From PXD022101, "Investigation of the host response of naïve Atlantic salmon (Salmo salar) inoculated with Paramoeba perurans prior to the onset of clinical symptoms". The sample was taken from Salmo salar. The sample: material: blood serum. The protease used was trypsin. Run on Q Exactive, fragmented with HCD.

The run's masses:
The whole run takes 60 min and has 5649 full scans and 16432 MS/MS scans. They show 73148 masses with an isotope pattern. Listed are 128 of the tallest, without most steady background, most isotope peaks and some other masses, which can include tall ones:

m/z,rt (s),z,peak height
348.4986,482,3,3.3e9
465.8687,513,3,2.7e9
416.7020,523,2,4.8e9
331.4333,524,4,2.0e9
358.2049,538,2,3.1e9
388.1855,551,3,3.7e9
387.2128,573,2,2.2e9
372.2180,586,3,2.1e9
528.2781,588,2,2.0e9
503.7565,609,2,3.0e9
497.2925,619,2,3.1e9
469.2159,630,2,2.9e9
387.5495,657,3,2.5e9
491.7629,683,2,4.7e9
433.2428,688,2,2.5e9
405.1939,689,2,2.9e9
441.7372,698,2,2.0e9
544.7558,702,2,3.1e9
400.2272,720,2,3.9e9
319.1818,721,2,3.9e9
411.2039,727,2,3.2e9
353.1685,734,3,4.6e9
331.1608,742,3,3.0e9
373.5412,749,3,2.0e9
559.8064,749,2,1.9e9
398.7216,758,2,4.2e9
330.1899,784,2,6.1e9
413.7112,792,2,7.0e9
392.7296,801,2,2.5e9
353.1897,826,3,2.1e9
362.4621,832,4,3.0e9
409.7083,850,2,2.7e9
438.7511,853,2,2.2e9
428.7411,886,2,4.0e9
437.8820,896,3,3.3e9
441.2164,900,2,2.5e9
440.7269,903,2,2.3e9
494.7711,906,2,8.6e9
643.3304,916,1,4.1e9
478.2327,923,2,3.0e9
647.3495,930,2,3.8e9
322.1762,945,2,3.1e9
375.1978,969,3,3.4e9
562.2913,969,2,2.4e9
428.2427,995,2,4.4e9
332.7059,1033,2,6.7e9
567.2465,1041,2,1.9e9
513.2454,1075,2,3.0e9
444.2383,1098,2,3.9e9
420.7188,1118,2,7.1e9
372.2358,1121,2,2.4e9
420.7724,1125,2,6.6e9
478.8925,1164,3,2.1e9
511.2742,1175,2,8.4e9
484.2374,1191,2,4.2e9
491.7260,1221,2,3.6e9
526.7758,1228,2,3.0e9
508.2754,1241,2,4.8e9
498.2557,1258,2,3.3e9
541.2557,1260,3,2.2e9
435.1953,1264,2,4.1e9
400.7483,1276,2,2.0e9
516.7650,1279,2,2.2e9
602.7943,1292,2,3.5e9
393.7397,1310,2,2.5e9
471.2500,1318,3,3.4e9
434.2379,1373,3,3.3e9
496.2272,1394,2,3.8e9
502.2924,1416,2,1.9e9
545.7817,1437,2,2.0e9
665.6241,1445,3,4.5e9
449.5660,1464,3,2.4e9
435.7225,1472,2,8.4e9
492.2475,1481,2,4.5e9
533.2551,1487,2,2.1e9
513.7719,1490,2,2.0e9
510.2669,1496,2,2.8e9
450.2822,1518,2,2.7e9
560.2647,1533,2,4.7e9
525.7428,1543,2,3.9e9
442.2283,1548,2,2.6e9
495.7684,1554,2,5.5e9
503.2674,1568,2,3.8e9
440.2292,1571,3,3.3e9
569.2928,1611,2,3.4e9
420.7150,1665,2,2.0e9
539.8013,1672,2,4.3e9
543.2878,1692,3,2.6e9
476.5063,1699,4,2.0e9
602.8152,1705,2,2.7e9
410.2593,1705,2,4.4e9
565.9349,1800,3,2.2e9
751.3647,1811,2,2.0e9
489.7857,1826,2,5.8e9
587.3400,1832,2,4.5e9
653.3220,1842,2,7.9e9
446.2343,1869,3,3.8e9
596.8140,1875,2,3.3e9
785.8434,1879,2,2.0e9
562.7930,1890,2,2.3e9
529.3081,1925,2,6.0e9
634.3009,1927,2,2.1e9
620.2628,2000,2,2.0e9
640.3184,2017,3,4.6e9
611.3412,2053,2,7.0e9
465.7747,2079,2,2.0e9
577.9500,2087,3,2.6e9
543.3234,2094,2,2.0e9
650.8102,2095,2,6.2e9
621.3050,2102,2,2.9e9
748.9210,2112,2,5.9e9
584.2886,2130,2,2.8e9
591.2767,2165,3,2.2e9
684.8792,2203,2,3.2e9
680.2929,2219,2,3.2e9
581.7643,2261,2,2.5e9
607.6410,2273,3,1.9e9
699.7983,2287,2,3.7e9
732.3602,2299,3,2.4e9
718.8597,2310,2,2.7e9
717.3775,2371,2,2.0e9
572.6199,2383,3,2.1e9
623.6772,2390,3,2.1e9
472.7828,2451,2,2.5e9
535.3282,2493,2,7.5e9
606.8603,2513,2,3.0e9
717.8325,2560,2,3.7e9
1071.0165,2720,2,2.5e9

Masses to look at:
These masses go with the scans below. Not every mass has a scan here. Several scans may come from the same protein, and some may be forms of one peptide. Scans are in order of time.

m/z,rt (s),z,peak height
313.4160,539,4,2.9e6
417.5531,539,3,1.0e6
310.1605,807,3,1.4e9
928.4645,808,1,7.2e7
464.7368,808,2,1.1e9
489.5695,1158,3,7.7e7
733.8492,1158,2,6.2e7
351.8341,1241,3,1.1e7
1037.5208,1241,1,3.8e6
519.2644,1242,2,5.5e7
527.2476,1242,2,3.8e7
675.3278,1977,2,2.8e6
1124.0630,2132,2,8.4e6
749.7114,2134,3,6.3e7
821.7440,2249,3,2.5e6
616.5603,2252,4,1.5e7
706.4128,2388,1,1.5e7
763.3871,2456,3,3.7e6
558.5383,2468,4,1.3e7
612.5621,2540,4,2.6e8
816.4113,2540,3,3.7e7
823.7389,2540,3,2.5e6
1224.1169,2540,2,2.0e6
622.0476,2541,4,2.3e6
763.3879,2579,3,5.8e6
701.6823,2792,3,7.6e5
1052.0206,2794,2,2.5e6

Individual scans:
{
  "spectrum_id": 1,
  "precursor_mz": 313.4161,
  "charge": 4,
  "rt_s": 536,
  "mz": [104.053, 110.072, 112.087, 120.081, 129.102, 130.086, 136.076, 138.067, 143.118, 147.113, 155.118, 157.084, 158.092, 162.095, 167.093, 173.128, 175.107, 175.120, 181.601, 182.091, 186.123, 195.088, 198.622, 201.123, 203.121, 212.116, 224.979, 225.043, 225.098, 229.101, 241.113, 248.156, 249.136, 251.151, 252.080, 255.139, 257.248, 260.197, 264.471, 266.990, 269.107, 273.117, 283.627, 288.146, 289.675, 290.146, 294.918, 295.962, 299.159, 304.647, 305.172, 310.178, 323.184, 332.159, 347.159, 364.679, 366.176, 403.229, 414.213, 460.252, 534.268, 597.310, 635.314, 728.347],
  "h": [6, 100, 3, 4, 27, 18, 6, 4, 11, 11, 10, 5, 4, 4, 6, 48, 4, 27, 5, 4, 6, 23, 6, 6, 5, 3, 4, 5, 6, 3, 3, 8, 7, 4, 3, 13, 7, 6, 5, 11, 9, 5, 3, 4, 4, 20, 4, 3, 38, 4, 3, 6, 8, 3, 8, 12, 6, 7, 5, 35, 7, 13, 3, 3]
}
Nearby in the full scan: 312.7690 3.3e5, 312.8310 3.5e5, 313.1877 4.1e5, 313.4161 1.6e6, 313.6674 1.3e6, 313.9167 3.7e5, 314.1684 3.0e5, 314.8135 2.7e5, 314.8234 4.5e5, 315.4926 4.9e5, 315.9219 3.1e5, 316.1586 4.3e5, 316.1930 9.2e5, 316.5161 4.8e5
Call: HGKTVMHGLDR
Assignment confidence: high
From: Hemoglobin subunit beta (hbb, Q91473) (or a close relative)
Annotated peaks:
104.053 immonium M
110.072 immonium H
112.087 immonium R-NH3
158.092 y1-NH3
162.095 b3++
167.093 a2
173.128 int(TV-CO)
175.107 b5+++
175.120 y1
186.123 int(GK)
195.088 b2
201.123 int(TV)
241.113 int(MH-CO)
264.471 b7+++
269.107 int(MH)
273.117 y2-NH3
290.146 y2
299.159 y5++
305.172 b3-H2O
323.184 b3
364.679 y6++
403.229 y3
414.213 y7++
460.252 y4
597.310 y5
728.347 y6

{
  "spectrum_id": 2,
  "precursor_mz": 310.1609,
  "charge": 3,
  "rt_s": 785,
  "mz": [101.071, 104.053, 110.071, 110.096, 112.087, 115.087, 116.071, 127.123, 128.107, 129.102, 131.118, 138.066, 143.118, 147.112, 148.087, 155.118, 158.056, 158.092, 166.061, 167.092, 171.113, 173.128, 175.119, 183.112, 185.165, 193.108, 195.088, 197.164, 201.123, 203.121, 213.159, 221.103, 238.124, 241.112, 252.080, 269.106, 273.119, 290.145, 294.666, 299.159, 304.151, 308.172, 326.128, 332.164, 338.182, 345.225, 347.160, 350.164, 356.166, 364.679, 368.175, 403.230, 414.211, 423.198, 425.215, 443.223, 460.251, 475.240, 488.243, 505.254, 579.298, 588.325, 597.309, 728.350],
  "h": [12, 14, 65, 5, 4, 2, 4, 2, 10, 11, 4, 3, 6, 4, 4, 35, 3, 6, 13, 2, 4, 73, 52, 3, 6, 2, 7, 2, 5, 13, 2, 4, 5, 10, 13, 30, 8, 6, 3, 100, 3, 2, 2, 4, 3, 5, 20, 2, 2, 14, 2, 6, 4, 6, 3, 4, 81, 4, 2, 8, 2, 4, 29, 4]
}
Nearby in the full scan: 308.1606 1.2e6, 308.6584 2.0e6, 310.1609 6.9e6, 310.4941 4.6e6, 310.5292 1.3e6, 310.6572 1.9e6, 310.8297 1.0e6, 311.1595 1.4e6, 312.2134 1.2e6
Relative to scan 1, the neutral mass is about 322.17 Da lighter. Shared peaks include that scan's y2, y3, y4, y5, y5++, y6, y6++ and y7++.
Call: TVMHGLDR
Assignment confidence: high
From: Hemoglobin subunit beta (hbb, Q91473) (or a close relative)
Annotated peaks:
104.053 immonium M
110.071 immonium H
112.087 immonium R-NH3
143.118 int(GL-CO)
158.092 y1-NH3
167.092 int(HG-CO)
171.113 int(GL)
173.128 a2
175.119 y1
183.112 b2-H2O
195.088 int(HG)
201.123 b2
241.112 int(MH-CO)
269.106 int(MH)
273.119 y2-NH3
290.145 y2
299.159 y5++
308.172 int(HGL)
326.128 int(MHG)
332.164 b3
356.166 y6-NH3++
364.679 y6++
368.175 int(VMH)
403.230 y3
414.211 y7++
423.198 int(HGLD)
443.223 y4-NH3
460.251 y4
579.298 y5-H2O
597.309 y5
728.350 y6

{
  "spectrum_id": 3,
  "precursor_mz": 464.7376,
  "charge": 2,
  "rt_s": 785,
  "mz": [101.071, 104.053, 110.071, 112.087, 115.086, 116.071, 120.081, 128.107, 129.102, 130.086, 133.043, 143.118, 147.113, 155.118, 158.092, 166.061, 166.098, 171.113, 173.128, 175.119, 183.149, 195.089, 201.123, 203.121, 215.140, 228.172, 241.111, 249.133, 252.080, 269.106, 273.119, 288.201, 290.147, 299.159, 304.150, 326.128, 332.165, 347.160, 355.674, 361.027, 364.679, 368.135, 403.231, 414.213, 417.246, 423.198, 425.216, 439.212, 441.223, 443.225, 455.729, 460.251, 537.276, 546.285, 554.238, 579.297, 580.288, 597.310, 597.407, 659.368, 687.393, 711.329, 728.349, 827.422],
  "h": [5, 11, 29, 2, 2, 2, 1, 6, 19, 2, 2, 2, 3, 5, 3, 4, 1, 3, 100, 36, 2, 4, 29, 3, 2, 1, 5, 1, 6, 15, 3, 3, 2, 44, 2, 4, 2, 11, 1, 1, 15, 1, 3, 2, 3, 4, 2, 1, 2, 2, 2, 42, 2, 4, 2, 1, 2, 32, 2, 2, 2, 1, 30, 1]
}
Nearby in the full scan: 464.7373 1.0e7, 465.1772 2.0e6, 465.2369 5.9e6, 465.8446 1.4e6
Same neutral mass as scan 2, at another charge and at about the same time. The peaks in common include scan 2's y2, y3, y4, y5, y5++, y6, y6++ and y7++.
Call: TVMHGLDR
Assignment confidence: high
From: Hemoglobin subunit beta (hbb, Q91473) (or a close relative)
Annotated peaks:
104.053 immonium M
110.071 immonium H
112.087 immonium R-NH3
143.118 int(GL-CO)
158.092 y1-NH3
171.113 int(GL)
173.128 a2
175.119 y1
195.089 int(HG)
201.123 b2
241.111 int(MH-CO)
269.106 int(MH)
273.119 y2-NH3
290.147 y2
299.159 y5++
326.128 int(MHG)
332.165 b3
355.674 y6-H2O++
364.679 y6++
403.231 y3
414.213 y7++
423.198 int(HGLD)
439.212 int(MHGL)
443.225 y4-NH3
455.729 parent-H2O++
460.251 y4
579.297 y5-H2O
580.288 y5-NH3
597.310 y5
711.329 y6-NH3
728.349 y6
827.422 y7

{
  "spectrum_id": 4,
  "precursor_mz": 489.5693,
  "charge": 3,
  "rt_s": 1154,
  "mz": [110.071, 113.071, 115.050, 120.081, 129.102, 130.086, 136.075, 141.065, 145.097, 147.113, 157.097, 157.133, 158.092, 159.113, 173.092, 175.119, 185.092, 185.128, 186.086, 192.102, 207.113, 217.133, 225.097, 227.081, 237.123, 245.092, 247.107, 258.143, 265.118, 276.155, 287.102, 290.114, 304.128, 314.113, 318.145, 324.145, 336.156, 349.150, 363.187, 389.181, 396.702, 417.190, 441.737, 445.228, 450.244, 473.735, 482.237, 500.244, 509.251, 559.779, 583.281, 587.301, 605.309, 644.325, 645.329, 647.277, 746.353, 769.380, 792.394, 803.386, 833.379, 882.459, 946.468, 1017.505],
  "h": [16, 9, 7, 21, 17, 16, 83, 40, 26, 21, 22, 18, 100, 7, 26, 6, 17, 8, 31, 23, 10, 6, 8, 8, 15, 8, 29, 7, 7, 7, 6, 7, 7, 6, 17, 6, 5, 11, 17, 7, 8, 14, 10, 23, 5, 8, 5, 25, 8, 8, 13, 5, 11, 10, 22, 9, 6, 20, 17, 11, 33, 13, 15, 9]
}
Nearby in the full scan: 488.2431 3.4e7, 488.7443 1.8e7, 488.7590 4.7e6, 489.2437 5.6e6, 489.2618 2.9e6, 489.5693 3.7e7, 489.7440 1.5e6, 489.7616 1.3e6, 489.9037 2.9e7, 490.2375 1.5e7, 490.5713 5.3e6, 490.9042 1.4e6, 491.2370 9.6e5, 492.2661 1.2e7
Call: NAYTALSVM[Oxidation]HSEK
Assignment confidence: high
From: Hemoglobin subunit beta (hbb, Q91473) (or a close relative)
Annotated peaks:
110.071 immonium H
129.102 y1-H2O
130.086 y1-NH3
136.075 immonium Y
147.113 y1
157.133 int(AL-CO)
158.092 a2
173.092 y3-H2O++
185.128 int(AL)
186.086 b2
225.097 int(HS)
237.123 int(YT-CO)
247.107 int(YT-H2O)
258.143 y2-H2O
265.118 int(YT)
276.155 y2
318.145 int(AYT-H2O)
324.145 y5++
336.156 int(AYT)
349.150 b3
363.187 y3
417.190 y7++
441.737 y8-CH4SO++
473.735 y8++
482.237 y4-H2O
500.244 y4
509.251 y9++
559.779 y10++
583.281 y5-CH4SO
647.277 y5
746.353 y6
769.380 y7-CH4SO
803.386 b8-NH3
833.379 y7
946.468 y8
1017.505 y9

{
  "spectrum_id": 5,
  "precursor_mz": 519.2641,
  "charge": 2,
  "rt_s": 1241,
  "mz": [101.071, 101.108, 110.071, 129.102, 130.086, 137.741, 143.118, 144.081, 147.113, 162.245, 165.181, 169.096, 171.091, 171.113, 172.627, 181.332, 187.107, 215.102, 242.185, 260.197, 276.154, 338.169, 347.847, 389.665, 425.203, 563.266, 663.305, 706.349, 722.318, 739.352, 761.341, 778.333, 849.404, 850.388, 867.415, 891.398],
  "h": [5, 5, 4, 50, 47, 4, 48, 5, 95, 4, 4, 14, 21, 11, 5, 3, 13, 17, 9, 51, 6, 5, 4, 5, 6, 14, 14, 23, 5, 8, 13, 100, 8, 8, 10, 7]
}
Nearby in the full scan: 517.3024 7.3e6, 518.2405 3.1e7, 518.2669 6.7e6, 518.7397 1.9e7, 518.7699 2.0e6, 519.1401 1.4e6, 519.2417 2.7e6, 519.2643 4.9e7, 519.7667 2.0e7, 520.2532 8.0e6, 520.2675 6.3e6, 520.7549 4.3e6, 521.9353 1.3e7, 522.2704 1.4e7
Call: AVQNLDDIK + a sodium ion in place of a proton (+21.982 Da) (site open)
Assignment confidence: fairly high
From: Hemoglobin subunit beta (hbb, Q91473) (or a close relative)
Annotated peaks:
101.071 immonium Q
101.108 immonium K
129.102 y1-H2O
130.086 y1-NH3
143.118 a2
147.113 y1
171.113 b2
242.185 y2-H2O
260.197 y2
425.203 y7-H2O++
663.305 b6
739.352 y6
778.333 b7
849.404 y7-H2O
850.388 y7-NH3
867.415 y7

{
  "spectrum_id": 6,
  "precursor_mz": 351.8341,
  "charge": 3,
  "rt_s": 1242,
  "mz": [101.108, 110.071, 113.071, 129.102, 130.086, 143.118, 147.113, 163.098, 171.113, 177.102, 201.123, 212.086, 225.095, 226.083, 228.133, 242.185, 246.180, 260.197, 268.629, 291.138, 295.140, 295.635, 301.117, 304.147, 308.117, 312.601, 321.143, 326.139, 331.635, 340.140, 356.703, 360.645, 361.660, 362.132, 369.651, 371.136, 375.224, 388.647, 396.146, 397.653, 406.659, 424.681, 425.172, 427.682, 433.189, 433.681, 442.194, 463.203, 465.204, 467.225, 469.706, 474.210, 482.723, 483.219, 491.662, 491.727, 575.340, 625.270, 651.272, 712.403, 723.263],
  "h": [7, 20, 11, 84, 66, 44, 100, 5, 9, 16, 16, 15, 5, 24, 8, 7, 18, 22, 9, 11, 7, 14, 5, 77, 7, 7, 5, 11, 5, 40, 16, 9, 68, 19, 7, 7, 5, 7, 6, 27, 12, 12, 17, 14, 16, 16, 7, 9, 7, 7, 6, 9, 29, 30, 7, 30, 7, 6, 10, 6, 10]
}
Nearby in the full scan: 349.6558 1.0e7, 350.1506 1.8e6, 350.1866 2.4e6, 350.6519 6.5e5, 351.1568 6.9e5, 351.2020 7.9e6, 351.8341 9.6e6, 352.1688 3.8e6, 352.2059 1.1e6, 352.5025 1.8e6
Compared with scan 5, this peptide measures about 15.97 Da heavier. Recurring here: scan 5's b2, y1 and y2.
Call: AVQNLDDIK with a calcium ion in place of two protons (+37.947 Da) (unlocalised)
Assignment confidence: fairly high
From: Hemoglobin subunit beta (hbb, Q91473) (or a close relative)
Annotated peaks:
101.108 immonium K
129.102 y1-H2O
130.086 y1-NH3
143.118 a2
147.113 y1
171.113 b2
242.185 y2-H2O
260.197 y2
321.143 y5++
369.651 y6-NH3++
375.224 y3
433.189 y7-H2O++
433.681 y7-NH3++
442.194 y7++
482.723 y8-H2O++
483.219 y8-NH3++
491.727 y8++

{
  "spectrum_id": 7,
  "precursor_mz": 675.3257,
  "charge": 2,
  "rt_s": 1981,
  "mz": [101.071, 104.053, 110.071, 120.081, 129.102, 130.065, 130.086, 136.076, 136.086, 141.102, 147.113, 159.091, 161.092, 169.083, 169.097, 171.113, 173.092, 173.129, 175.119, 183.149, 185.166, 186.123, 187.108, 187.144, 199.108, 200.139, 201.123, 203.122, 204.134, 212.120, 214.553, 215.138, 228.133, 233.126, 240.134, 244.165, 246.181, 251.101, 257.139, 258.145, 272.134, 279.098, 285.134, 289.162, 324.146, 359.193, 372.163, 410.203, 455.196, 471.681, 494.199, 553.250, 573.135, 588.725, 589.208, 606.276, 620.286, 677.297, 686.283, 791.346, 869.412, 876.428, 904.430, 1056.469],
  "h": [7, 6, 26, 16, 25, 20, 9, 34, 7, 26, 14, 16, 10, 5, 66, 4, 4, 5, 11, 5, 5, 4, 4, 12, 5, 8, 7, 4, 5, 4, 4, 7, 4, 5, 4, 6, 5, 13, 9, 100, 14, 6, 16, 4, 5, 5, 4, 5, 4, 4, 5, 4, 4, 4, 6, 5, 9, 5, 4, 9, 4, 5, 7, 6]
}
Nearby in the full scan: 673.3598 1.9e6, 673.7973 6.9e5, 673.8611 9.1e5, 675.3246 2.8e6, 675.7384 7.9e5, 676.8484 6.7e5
Call: HFSTFGNLSTPAA
Assignment confidence: high
From: Hemoglobin subunit beta (hbb, Q91473) (or a close relative)
Annotated peaks:
110.071 immonium H
120.081 immonium F
161.092 y2
240.134 y3-H2O
257.139 a2
258.145 y3
285.134 b2
359.193 y4
372.163 b3
620.286 b5
677.297 b6
791.346 b7
904.430 b8

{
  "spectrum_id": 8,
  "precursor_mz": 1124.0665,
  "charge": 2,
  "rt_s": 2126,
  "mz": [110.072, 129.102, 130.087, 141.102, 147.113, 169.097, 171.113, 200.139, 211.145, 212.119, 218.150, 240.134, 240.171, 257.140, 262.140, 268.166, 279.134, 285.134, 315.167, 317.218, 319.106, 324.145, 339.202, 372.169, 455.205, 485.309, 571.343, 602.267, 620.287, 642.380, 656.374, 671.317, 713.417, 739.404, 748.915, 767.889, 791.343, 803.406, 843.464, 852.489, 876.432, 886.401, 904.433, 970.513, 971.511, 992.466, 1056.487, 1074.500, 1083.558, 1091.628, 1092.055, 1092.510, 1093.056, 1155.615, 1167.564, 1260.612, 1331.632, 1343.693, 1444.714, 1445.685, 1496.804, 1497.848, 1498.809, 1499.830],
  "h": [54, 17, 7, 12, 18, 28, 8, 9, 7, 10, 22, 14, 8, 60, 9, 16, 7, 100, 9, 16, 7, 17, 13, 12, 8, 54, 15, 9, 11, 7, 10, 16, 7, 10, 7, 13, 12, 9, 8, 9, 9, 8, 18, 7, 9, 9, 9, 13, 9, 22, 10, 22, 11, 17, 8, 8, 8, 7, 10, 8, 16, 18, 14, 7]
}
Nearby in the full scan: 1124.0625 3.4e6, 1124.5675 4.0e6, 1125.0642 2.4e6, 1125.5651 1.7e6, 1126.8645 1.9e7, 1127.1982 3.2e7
Compared with scan 7, this peptide measures about 897.48 Da heavier. Shared peaks include that scan's b2, b3, b5, b7 and b8. Moved by the same mass: that scan's y3 to 1155.615 (y12 here).
Call: HFSTFGNLSTPAAIM[Oxidation]GNPAVAK
Assignment confidence: high
From: Hemoglobin subunit beta (hbb, Q91473) (or a close relative)
Annotated peaks:
110.072 immonium H
129.102 y1-H2O
130.087 y1-NH3
141.102 int(PA-CO)
147.113 y1
169.097 int(PA)
171.113 int(AV)
200.139 y2-H2O
218.150 y2
240.134 int(PAA)
257.140 a2
268.166 int(PAV)
285.134 b2
315.167 int(NLS)
317.218 y3
319.106 int(M[Oxidation]GN)
339.202 int(PAVA)
372.169 b3
455.205 b4-H2O
485.309 y5
602.267 b5-H2O
620.287 b5
656.374 y7
739.404 y8-CH4SO
791.343 b7
803.406 y8
852.489 y9-CH4SO
876.432 a8
904.433 b8
970.513 y10-NH3
1074.500 b10-H2O
1092.510 b10
1155.615 y12
1260.612 b12
1331.632 b13
1343.693 y14
1444.714 b14

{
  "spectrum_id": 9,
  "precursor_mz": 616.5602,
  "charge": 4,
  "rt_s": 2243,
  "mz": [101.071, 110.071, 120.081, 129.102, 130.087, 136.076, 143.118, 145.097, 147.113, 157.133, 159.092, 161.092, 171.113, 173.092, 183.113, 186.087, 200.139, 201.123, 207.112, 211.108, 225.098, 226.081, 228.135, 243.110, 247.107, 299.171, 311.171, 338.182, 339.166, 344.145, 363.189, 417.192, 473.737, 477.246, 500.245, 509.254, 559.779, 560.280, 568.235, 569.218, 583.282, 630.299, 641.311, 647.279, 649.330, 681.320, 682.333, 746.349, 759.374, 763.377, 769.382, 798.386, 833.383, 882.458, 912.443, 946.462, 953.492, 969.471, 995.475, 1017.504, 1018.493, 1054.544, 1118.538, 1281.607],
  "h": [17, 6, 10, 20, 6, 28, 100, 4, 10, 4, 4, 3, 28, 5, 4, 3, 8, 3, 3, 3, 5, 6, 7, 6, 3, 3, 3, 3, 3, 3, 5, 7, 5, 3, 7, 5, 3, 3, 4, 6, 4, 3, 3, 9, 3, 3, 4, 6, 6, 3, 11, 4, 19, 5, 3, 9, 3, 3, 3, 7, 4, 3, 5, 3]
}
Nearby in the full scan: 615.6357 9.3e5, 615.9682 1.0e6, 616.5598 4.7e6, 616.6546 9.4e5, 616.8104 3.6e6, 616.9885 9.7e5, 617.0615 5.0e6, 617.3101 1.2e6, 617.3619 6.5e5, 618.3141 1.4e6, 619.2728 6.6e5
Relative to scan 4, the neutral mass is about 996.53 Da heavier. Recurring here: that scan's y6, y7, y7++, y8, y8++, y9, y9++ and y10++.
Call: AVQNLDDIKNAYTALSVM[Oxidation]HSEK
Assignment confidence: high
From: Hemoglobin subunit beta (hbb, Q91473) (or a close relative)
Annotated peaks:
101.071 immonium Q
110.071 immonium H
129.102 y1-H2O
130.087 y1-NH3
136.076 immonium Y
143.118 a2
147.113 y1
171.113 b2
173.092 y3-H2O++
183.113 int(LS-H2O)
186.087 int(NA)
200.139 int(VQ-CO)
201.123 int(LS)
225.098 int(HS)
228.135 int(VQ)
243.110 int(QN)
299.171 b3
344.145 int(LDD)
363.189 y3
417.192 y7++
473.737 y8++
477.246 int(KNAY)
500.245 y4
509.254 y9++
559.779 y10++
560.280 y10++ isotope
583.282 y5-CH4SO
641.311 y11++
647.279 y5
746.349 y6
759.374 b14++
769.382 y7-CH4SO
833.383 y7
946.462 y8
969.471 y17++
1017.504 y9
1054.544 y10-CH4SO
1118.538 y10
1281.607 y11

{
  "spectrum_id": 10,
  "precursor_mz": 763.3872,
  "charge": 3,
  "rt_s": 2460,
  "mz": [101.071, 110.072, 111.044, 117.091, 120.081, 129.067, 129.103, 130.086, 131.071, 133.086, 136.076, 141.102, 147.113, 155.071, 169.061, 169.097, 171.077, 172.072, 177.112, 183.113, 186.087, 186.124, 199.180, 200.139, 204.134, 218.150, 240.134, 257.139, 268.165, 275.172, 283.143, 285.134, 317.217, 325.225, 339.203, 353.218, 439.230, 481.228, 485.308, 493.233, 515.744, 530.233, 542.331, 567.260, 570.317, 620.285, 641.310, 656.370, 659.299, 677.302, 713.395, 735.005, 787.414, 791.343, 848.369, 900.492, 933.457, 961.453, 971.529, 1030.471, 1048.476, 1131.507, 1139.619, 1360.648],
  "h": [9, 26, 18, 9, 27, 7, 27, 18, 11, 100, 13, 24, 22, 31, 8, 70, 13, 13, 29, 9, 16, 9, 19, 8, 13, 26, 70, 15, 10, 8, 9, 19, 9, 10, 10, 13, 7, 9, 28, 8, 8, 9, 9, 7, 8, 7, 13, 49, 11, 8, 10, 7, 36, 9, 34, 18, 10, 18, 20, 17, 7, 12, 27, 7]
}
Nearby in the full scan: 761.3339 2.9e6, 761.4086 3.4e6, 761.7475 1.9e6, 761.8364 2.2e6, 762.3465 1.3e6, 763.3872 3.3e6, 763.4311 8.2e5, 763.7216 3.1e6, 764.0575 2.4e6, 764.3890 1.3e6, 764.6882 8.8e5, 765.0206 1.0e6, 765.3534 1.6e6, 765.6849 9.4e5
Call: H[Carbamidomethyl]FSTFGNLSTPAAIMGNPAVAK
Assignment confidence: very low
From: Hemoglobin subunit beta (hbb, Q91473) (or a close relative), if the peptide is right
Annotated peaks:
110.072 immonium H
120.081 immonium F
129.103 y1-H2O
130.086 y1-NH3
147.113 y1
200.139 y2-H2O
218.150 y2
240.134 int(PAA)
268.165 int(PAV)
317.217 y3
339.203 int(PAVA)
353.218 int(PAAI)
481.228 b8++
485.308 y5
515.744 b9-H2O++
530.233 b4
570.317 y12++
656.370 y7
659.299 b5-H2O
677.302 b5
787.414 y8
848.369 b7
900.492 y9
933.457 a8
961.453 b8
971.529 y10
1030.471 b9-H2O
1048.476 b9
1131.507 b10-H2O
1139.619 y12

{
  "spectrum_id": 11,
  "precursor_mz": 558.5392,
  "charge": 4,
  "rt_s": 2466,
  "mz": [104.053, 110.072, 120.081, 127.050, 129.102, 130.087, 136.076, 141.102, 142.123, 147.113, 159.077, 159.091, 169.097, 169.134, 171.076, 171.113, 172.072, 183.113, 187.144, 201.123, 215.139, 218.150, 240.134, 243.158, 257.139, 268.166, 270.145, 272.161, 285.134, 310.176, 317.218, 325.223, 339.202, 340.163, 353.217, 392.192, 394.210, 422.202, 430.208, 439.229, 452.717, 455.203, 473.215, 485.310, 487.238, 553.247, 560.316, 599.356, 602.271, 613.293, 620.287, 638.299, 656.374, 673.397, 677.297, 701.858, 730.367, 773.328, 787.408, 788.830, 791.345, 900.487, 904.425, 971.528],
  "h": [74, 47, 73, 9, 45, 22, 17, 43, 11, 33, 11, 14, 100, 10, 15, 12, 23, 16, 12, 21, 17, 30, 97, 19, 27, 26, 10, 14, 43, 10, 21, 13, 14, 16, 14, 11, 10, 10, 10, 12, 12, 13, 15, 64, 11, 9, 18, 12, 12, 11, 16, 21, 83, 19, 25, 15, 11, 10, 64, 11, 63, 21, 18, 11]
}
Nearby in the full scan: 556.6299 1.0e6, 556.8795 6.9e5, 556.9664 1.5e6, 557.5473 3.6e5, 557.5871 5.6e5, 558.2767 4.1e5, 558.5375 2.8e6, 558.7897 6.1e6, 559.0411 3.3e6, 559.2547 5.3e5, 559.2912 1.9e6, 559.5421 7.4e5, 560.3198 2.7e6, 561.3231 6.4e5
Against scan 8, the neutral mass is about 15.99 Da lighter. Shared peaks include that scan's b5, b7, b8, y1, y2, y3, y5 and y7. Shifted by that mass: that scan's y8 to 787.408.
Call: HFSTFGNLSTPAAIMGNPAVAK
Assignment confidence: high
From: Hemoglobin subunit beta (hbb, Q91473) (or a close relative)
Annotated peaks:
104.053 immonium M
110.072 immonium H
120.081 immonium F
129.102 y1-H2O
130.087 y1-NH3
141.102 int(PA-CO)
147.113 y1
169.097 int(PA)
171.113 int(AV)
172.072 int(GN)
201.123 y2-NH3
218.150 y2
240.134 int(PAA)
243.158 y5++
257.139 a2
268.166 int(PAV)
270.145 int(TPA)
285.134 b2
317.218 y3
339.202 int(PAVA)
340.163 int(GNPA)
353.217 int(PAAI)
394.210 y8++
452.717 b8++
455.203 b4-H2O
473.215 b4
485.310 y5
487.238 b9-H2O++
599.356 y6
602.271 b5-H2O
620.287 b5
656.374 y7
677.297 b6
773.328 b7-H2O
787.408 y8
791.345 b7
900.487 y9
904.425 b8
971.528 y10

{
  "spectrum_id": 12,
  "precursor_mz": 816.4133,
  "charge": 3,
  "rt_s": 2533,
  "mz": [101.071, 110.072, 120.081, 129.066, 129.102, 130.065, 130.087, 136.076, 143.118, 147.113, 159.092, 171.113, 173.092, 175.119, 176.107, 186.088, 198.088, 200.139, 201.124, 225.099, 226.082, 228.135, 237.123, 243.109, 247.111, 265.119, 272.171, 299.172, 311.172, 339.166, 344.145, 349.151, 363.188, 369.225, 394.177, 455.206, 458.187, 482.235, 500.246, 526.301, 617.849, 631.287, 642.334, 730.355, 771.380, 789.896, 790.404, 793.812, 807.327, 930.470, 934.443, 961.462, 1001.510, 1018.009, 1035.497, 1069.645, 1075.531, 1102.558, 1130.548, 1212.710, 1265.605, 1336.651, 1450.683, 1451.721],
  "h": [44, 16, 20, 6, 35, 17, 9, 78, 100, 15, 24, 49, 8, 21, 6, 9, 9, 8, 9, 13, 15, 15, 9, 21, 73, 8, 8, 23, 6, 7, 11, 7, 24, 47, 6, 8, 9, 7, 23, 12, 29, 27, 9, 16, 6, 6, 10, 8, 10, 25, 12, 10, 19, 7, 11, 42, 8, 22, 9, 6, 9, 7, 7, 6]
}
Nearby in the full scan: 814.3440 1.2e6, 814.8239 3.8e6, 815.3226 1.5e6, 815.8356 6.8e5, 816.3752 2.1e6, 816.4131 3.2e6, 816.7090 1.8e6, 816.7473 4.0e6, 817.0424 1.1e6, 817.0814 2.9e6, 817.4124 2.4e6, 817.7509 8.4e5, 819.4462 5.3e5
Relative to scan 9, this peptide measures about 15.99 Da lighter. Shared peaks include that scan's b2, b3, y1, y3 and y4. Shifted by that mass: that scan's y5 to 631.287, y6 to 730.355, y8 to 930.470, y9 to 1001.510, y10 to 1102.558.
Call: AVQNLDDIKNAYTALSVMHSEK
Assignment confidence: high
From: Hemoglobin subunit beta (hbb, Q91473) (or a close relative)
Annotated peaks:
101.071 immonium Q
110.072 immonium H
129.102 y1-H2O
130.087 y1-NH3
136.076 immonium Y
143.118 a2
147.113 y1
171.113 b2
173.092 y3-H2O++
186.088 int(NA)
200.139 int(VQ-CO)
201.124 int(LS)
225.099 int(HS)
228.135 int(VQ)
237.123 int(YT-CO)
243.109 int(QN)
265.119 int(YT)
299.172 b3
344.145 int(LDD)
349.151 int(NAY)
363.188 y3
455.206 int(SVMH)
458.187 int(NLDD)
482.235 y4-H2O
500.246 y4
526.301 b5
631.287 y5
730.355 y6
789.896 y14++
790.404 y14++ isotope
930.470 y8
961.462 y17++
1001.510 y9
1018.009 y18++
1102.558 y10
1130.548 y20-NH3++
1265.605 y11
1336.651 y12
1450.683 y13

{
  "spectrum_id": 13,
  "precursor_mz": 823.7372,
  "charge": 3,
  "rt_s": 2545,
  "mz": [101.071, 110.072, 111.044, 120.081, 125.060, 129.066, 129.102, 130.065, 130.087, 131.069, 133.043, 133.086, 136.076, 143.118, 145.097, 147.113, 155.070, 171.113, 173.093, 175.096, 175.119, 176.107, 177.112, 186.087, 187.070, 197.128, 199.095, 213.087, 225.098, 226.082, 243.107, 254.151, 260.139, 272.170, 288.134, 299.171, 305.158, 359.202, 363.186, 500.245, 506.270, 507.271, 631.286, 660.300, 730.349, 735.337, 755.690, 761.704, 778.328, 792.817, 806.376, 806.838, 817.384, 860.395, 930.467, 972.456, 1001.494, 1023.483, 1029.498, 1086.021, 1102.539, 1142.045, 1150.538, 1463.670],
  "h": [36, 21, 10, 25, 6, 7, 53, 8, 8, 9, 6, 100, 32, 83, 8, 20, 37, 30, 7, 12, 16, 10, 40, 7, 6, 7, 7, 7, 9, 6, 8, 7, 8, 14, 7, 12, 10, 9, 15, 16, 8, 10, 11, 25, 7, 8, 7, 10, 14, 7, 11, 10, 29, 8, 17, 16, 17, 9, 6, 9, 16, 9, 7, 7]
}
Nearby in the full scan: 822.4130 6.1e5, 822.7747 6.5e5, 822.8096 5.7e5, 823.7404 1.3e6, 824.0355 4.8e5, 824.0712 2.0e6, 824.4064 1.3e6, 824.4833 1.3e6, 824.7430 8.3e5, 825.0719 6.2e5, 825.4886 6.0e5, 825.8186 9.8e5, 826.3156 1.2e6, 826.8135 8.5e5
Relative to scan 12, the neutral mass is about 21.97 Da heavier. The peaks in common include that scan's y1, y3, y4, y5, y6, y8, y9 and y10. Moved by the same mass, divided by the ion's charge: that scan's y17++ to 972.456.
Call: AVQNLDDIKNAYTALSVMHSEK plus a sodium ion in place of a proton (+21.982 Da), site not determined
Assignment confidence: fairly high
From: Hemoglobin subunit beta (hbb, Q91473) (or a close relative)
Annotated peaks:
101.071 immonium Q
110.072 immonium H
129.102 y1-H2O
130.087 y1-NH3
136.076 immonium Y
143.118 a2
147.113 y1
171.113 b2
173.093 y3-H2O++
299.171 b3
363.186 y3
500.245 y4
631.286 y5
730.349 y6
778.328 b7
817.384 y7
930.467 y8
972.456 y17++
1001.494 y9
1086.021 y19++
1102.539 y10

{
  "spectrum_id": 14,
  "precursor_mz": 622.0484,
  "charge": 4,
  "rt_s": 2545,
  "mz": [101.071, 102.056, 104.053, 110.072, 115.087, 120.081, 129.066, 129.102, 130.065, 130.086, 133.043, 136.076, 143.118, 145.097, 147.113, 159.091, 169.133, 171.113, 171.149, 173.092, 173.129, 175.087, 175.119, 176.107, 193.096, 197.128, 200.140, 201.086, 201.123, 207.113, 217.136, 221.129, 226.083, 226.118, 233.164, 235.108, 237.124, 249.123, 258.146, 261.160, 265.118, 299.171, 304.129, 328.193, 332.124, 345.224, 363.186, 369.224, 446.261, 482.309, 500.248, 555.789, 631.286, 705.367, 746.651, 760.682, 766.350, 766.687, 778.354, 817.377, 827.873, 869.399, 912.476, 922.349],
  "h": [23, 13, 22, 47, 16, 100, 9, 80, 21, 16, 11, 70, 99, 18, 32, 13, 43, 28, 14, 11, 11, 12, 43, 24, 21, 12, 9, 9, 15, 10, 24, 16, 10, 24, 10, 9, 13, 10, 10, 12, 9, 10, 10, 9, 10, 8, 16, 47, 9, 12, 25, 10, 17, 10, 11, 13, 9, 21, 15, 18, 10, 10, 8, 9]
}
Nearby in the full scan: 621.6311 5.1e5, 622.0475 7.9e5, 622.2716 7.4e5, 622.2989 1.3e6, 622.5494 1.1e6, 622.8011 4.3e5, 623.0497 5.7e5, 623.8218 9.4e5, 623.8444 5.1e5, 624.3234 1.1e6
Call: AVQNLDDIKNAYTALSVMHSEK with a calcium ion in place of two protons (+37.947 Da); the site is not settled
Assignment confidence: low
From: Hemoglobin subunit beta (hbb, Q91473) (or a close relative), if the peptide is right
Annotated peaks:
101.071 immonium Q
102.056 immonium E
104.053 immonium M
110.072 immonium H
129.102 y1-H2O
130.086 y1-NH3
136.076 immonium Y
143.118 a2
147.113 y1
171.113 b2
173.092 y3-H2O++
258.146 y2-H2O
299.171 b3
363.186 y3
500.248 y4
631.286 y5
778.354 b14++

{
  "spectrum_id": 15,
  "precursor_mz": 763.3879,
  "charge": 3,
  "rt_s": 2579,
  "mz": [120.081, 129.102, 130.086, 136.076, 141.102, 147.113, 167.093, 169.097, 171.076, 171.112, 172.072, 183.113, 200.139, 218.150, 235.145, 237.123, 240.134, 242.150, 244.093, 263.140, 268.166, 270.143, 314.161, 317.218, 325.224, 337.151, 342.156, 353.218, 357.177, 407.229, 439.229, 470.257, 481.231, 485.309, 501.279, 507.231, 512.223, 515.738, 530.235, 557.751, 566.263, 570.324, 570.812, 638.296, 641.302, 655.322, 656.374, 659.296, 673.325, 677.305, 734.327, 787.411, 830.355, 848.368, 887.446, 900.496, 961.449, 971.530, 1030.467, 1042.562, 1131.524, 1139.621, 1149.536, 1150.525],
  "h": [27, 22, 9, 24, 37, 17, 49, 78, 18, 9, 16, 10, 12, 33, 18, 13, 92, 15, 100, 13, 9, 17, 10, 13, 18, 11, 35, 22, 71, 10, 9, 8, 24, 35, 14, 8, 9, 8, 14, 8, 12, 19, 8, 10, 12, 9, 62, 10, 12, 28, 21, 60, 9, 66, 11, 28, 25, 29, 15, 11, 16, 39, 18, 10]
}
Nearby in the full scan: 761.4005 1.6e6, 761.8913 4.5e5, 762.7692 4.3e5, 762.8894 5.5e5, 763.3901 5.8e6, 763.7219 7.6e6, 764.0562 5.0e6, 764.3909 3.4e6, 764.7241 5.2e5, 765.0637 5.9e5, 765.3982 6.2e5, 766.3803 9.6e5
Relative to scan 11, the neutral mass is about 57.01 Da heavier. The peaks in common include scan 11's y1, y2, y3, y5, y7, y8, y9 and y10. Moved by the same mass: scan 11's b2 to 342.156, b4 to 530.235, b5 to 677.305, b6 to 734.327, b7 to 848.368.
Call: H[Carbamidomethyl]FSTFGNLSTPAAIMGNPAVAK
Assignment confidence: low
Also possible: [Carbamidomethyl]-HFSTFGNLSTPAAIMGNPAVAK (very low)
From: Hemoglobin subunit beta (hbb, Q91473) (or a close relative), if the peptide is right
Annotated peaks, taking the likeliest candidate:
120.081 immonium F
129.102 y1-H2O
130.086 y1-NH3
141.102 int(PA-CO)
147.113 y1
167.093 a1
169.097 int(PA)
171.112 int(AV)
172.072 int(GN)
200.139 y2-H2O
218.150 y2
240.134 int(PAA)
242.150 int(AVA)
268.166 int(PAV)
270.143 int(TPA)
314.161 a2
317.218 y3
342.156 b2
353.218 int(PAAI)
357.177 int(STPA)
481.231 b8++
485.309 y5
512.223 b4-H2O
515.738 b9-H2O++
530.235 b4
566.263 b10-H2O++
656.374 y7
659.296 b5-H2O
677.305 b5
734.327 b6
787.411 y8
830.355 b7-H2O
848.368 b7
900.496 y9
961.449 b8
971.530 y10
1030.467 b9-H2O
1042.562 y11
1131.524 b10-H2O
1139.621 y12
1149.536 b10

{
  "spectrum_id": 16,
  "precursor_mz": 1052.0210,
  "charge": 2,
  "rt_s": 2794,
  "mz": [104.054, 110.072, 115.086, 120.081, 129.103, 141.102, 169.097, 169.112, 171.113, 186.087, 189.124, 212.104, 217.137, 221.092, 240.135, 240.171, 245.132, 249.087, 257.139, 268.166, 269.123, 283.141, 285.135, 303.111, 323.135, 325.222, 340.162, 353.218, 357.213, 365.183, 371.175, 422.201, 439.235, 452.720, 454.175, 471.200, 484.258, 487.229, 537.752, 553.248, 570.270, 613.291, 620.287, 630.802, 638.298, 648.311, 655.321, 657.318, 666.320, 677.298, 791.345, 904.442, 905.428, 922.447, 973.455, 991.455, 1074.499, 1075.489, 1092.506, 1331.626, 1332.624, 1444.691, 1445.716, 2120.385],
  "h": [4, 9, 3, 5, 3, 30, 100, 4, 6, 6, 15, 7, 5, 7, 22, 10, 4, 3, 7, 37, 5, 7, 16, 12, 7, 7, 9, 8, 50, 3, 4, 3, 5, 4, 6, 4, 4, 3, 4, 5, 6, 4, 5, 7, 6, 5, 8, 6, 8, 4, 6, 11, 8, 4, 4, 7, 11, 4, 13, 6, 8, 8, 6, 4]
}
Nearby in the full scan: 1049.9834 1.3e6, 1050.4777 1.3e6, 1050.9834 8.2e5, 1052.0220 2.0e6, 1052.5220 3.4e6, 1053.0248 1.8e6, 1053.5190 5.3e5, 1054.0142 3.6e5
Against scan 11, this peptide measures about 128.10 Da lighter. The peaks in common include scan 11's b2, b5, b6, b7 and b8. Moved by the same mass: scan 11's y3 to 189.124 (y2 here), y5 to 357.213 (y4 here).
Call: HFSTFGNLSTPAAIMGNPAVA
Assignment confidence: high
From: Hemoglobin subunit beta (hbb, Q91473) (or a close relative)
Annotated peaks:
104.054 immonium M
110.072 immonium H
120.081 immonium F
171.113 y2-H2O
189.124 y2
240.135 int(PAA)
257.139 a2
268.166 int(PAV)
269.123 int(GNP)
283.141 int(NPA)
285.135 b2
303.111 int(MGN)
340.162 int(GNPA)
353.218 int(PAAI)
357.213 y4
484.258 int(PAAIM)
537.752 b10-H2O++
620.287 b5
630.802 b12++
657.318 b13-H2O++
666.320 b13++
677.298 b6
791.345 b7
904.442 b8
922.447 b18++
973.455 b9-H2O
991.455 b9
1074.499 b10-H2O
1075.489 b10-NH3
1092.506 b10
1331.626 b13
1332.624 b13 isotope

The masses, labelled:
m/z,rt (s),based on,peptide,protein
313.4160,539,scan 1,HGKTVMHGLDR,hbb (or a close relative)
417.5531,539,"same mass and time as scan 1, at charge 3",HGKTVMHGLDR,hbb (or a close relative)
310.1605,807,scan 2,TVMHGLDR,hbb (or a close relative)
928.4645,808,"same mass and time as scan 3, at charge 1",TVMHGLDR,hbb (or a close relative)
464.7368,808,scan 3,TVMHGLDR,hbb (or a close relative)
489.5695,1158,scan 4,NAYTALSVM[Oxidation]HSEK,hbb (or a close relative)
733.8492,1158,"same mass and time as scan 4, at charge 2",NAYTALSVM[Oxidation]HSEK,hbb (or a close relative)
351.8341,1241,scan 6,AVQNLDDIK + a calcium ion in place of two protons (+37.947 Da) (site open),hbb (or a close relative)
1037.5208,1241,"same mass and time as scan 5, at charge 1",AVQNLDDIK with a sodium ion in place of a proton (+21.982 Da) (unlocalised),hbb (or a close relative)
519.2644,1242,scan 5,AVQNLDDIK + a sodium ion in place of a proton (+21.982 Da) (site open),hbb (or a close relative)
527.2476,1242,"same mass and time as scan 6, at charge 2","AVQNLDDIK and a calcium ion in place of two protons (+37.947 Da), position not fixed by the fragments",hbb (or a close relative)
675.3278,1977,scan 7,HFSTFGNLSTPAA,hbb (or a close relative)
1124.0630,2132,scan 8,HFSTFGNLSTPAAIM[Oxidation]GNPAVAK,hbb (or a close relative)
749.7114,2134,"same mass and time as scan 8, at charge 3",HFSTFGNLSTPAAIM[Oxidation]GNPAVAK,hbb (or a close relative)
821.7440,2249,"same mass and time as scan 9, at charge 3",AVQNLDDIKNAYTALSVM[Oxidation]HSEK,hbb (or a close relative)
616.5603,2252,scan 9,AVQNLDDIKNAYTALSVM[Oxidation]HSEK,hbb (or a close relative)
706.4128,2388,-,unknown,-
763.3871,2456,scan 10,H[Carbamidomethyl]FSTFGNLSTPAAIMGNPAVAK (only a guess),"hbb (or a close relative), if the peptide is right"
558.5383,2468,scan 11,HFSTFGNLSTPAAIMGNPAVAK,hbb (or a close relative)
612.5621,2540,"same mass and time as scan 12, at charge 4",AVQNLDDIKNAYTALSVMHSEK,hbb (or a close relative)
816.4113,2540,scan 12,AVQNLDDIKNAYTALSVMHSEK,hbb (or a close relative)
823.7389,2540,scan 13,AVQNLDDIKNAYTALSVMHSEK with a sodium ion in place of a proton (+21.982 Da); the site is not settled,hbb (or a close relative)
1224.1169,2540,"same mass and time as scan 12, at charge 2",AVQNLDDIKNAYTALSVMHSEK,hbb (or a close relative)
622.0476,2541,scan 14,"AVQNLDDIKNAYTALSVMHSEK, carrying a calcium ion in place of two protons (+37.947 Da) at an undetermined site (only a guess)","hbb (or a close relative), if the peptide is right"
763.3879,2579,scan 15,H[Carbamidomethyl]FSTFGNLSTPAAIMGNPAVAK (uncertain),"hbb (or a close relative), if the peptide is right"
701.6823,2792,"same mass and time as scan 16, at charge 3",HFSTFGNLSTPAAIMGNPAVA,hbb (or a close relative)
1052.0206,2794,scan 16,HFSTFGNLSTPAAIMGNPAVA,hbb (or a close relative)

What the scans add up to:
- Scans 1, 2, 3, 4, 5, 6, 7, 8, 9, 11, 12, 13 and 16: 8 peptides of Hemoglobin subunit beta (hbb, Q91473). These scans cover residues 42-96 of its 148 residues. Scans 10, 14 and 15 may belong here too.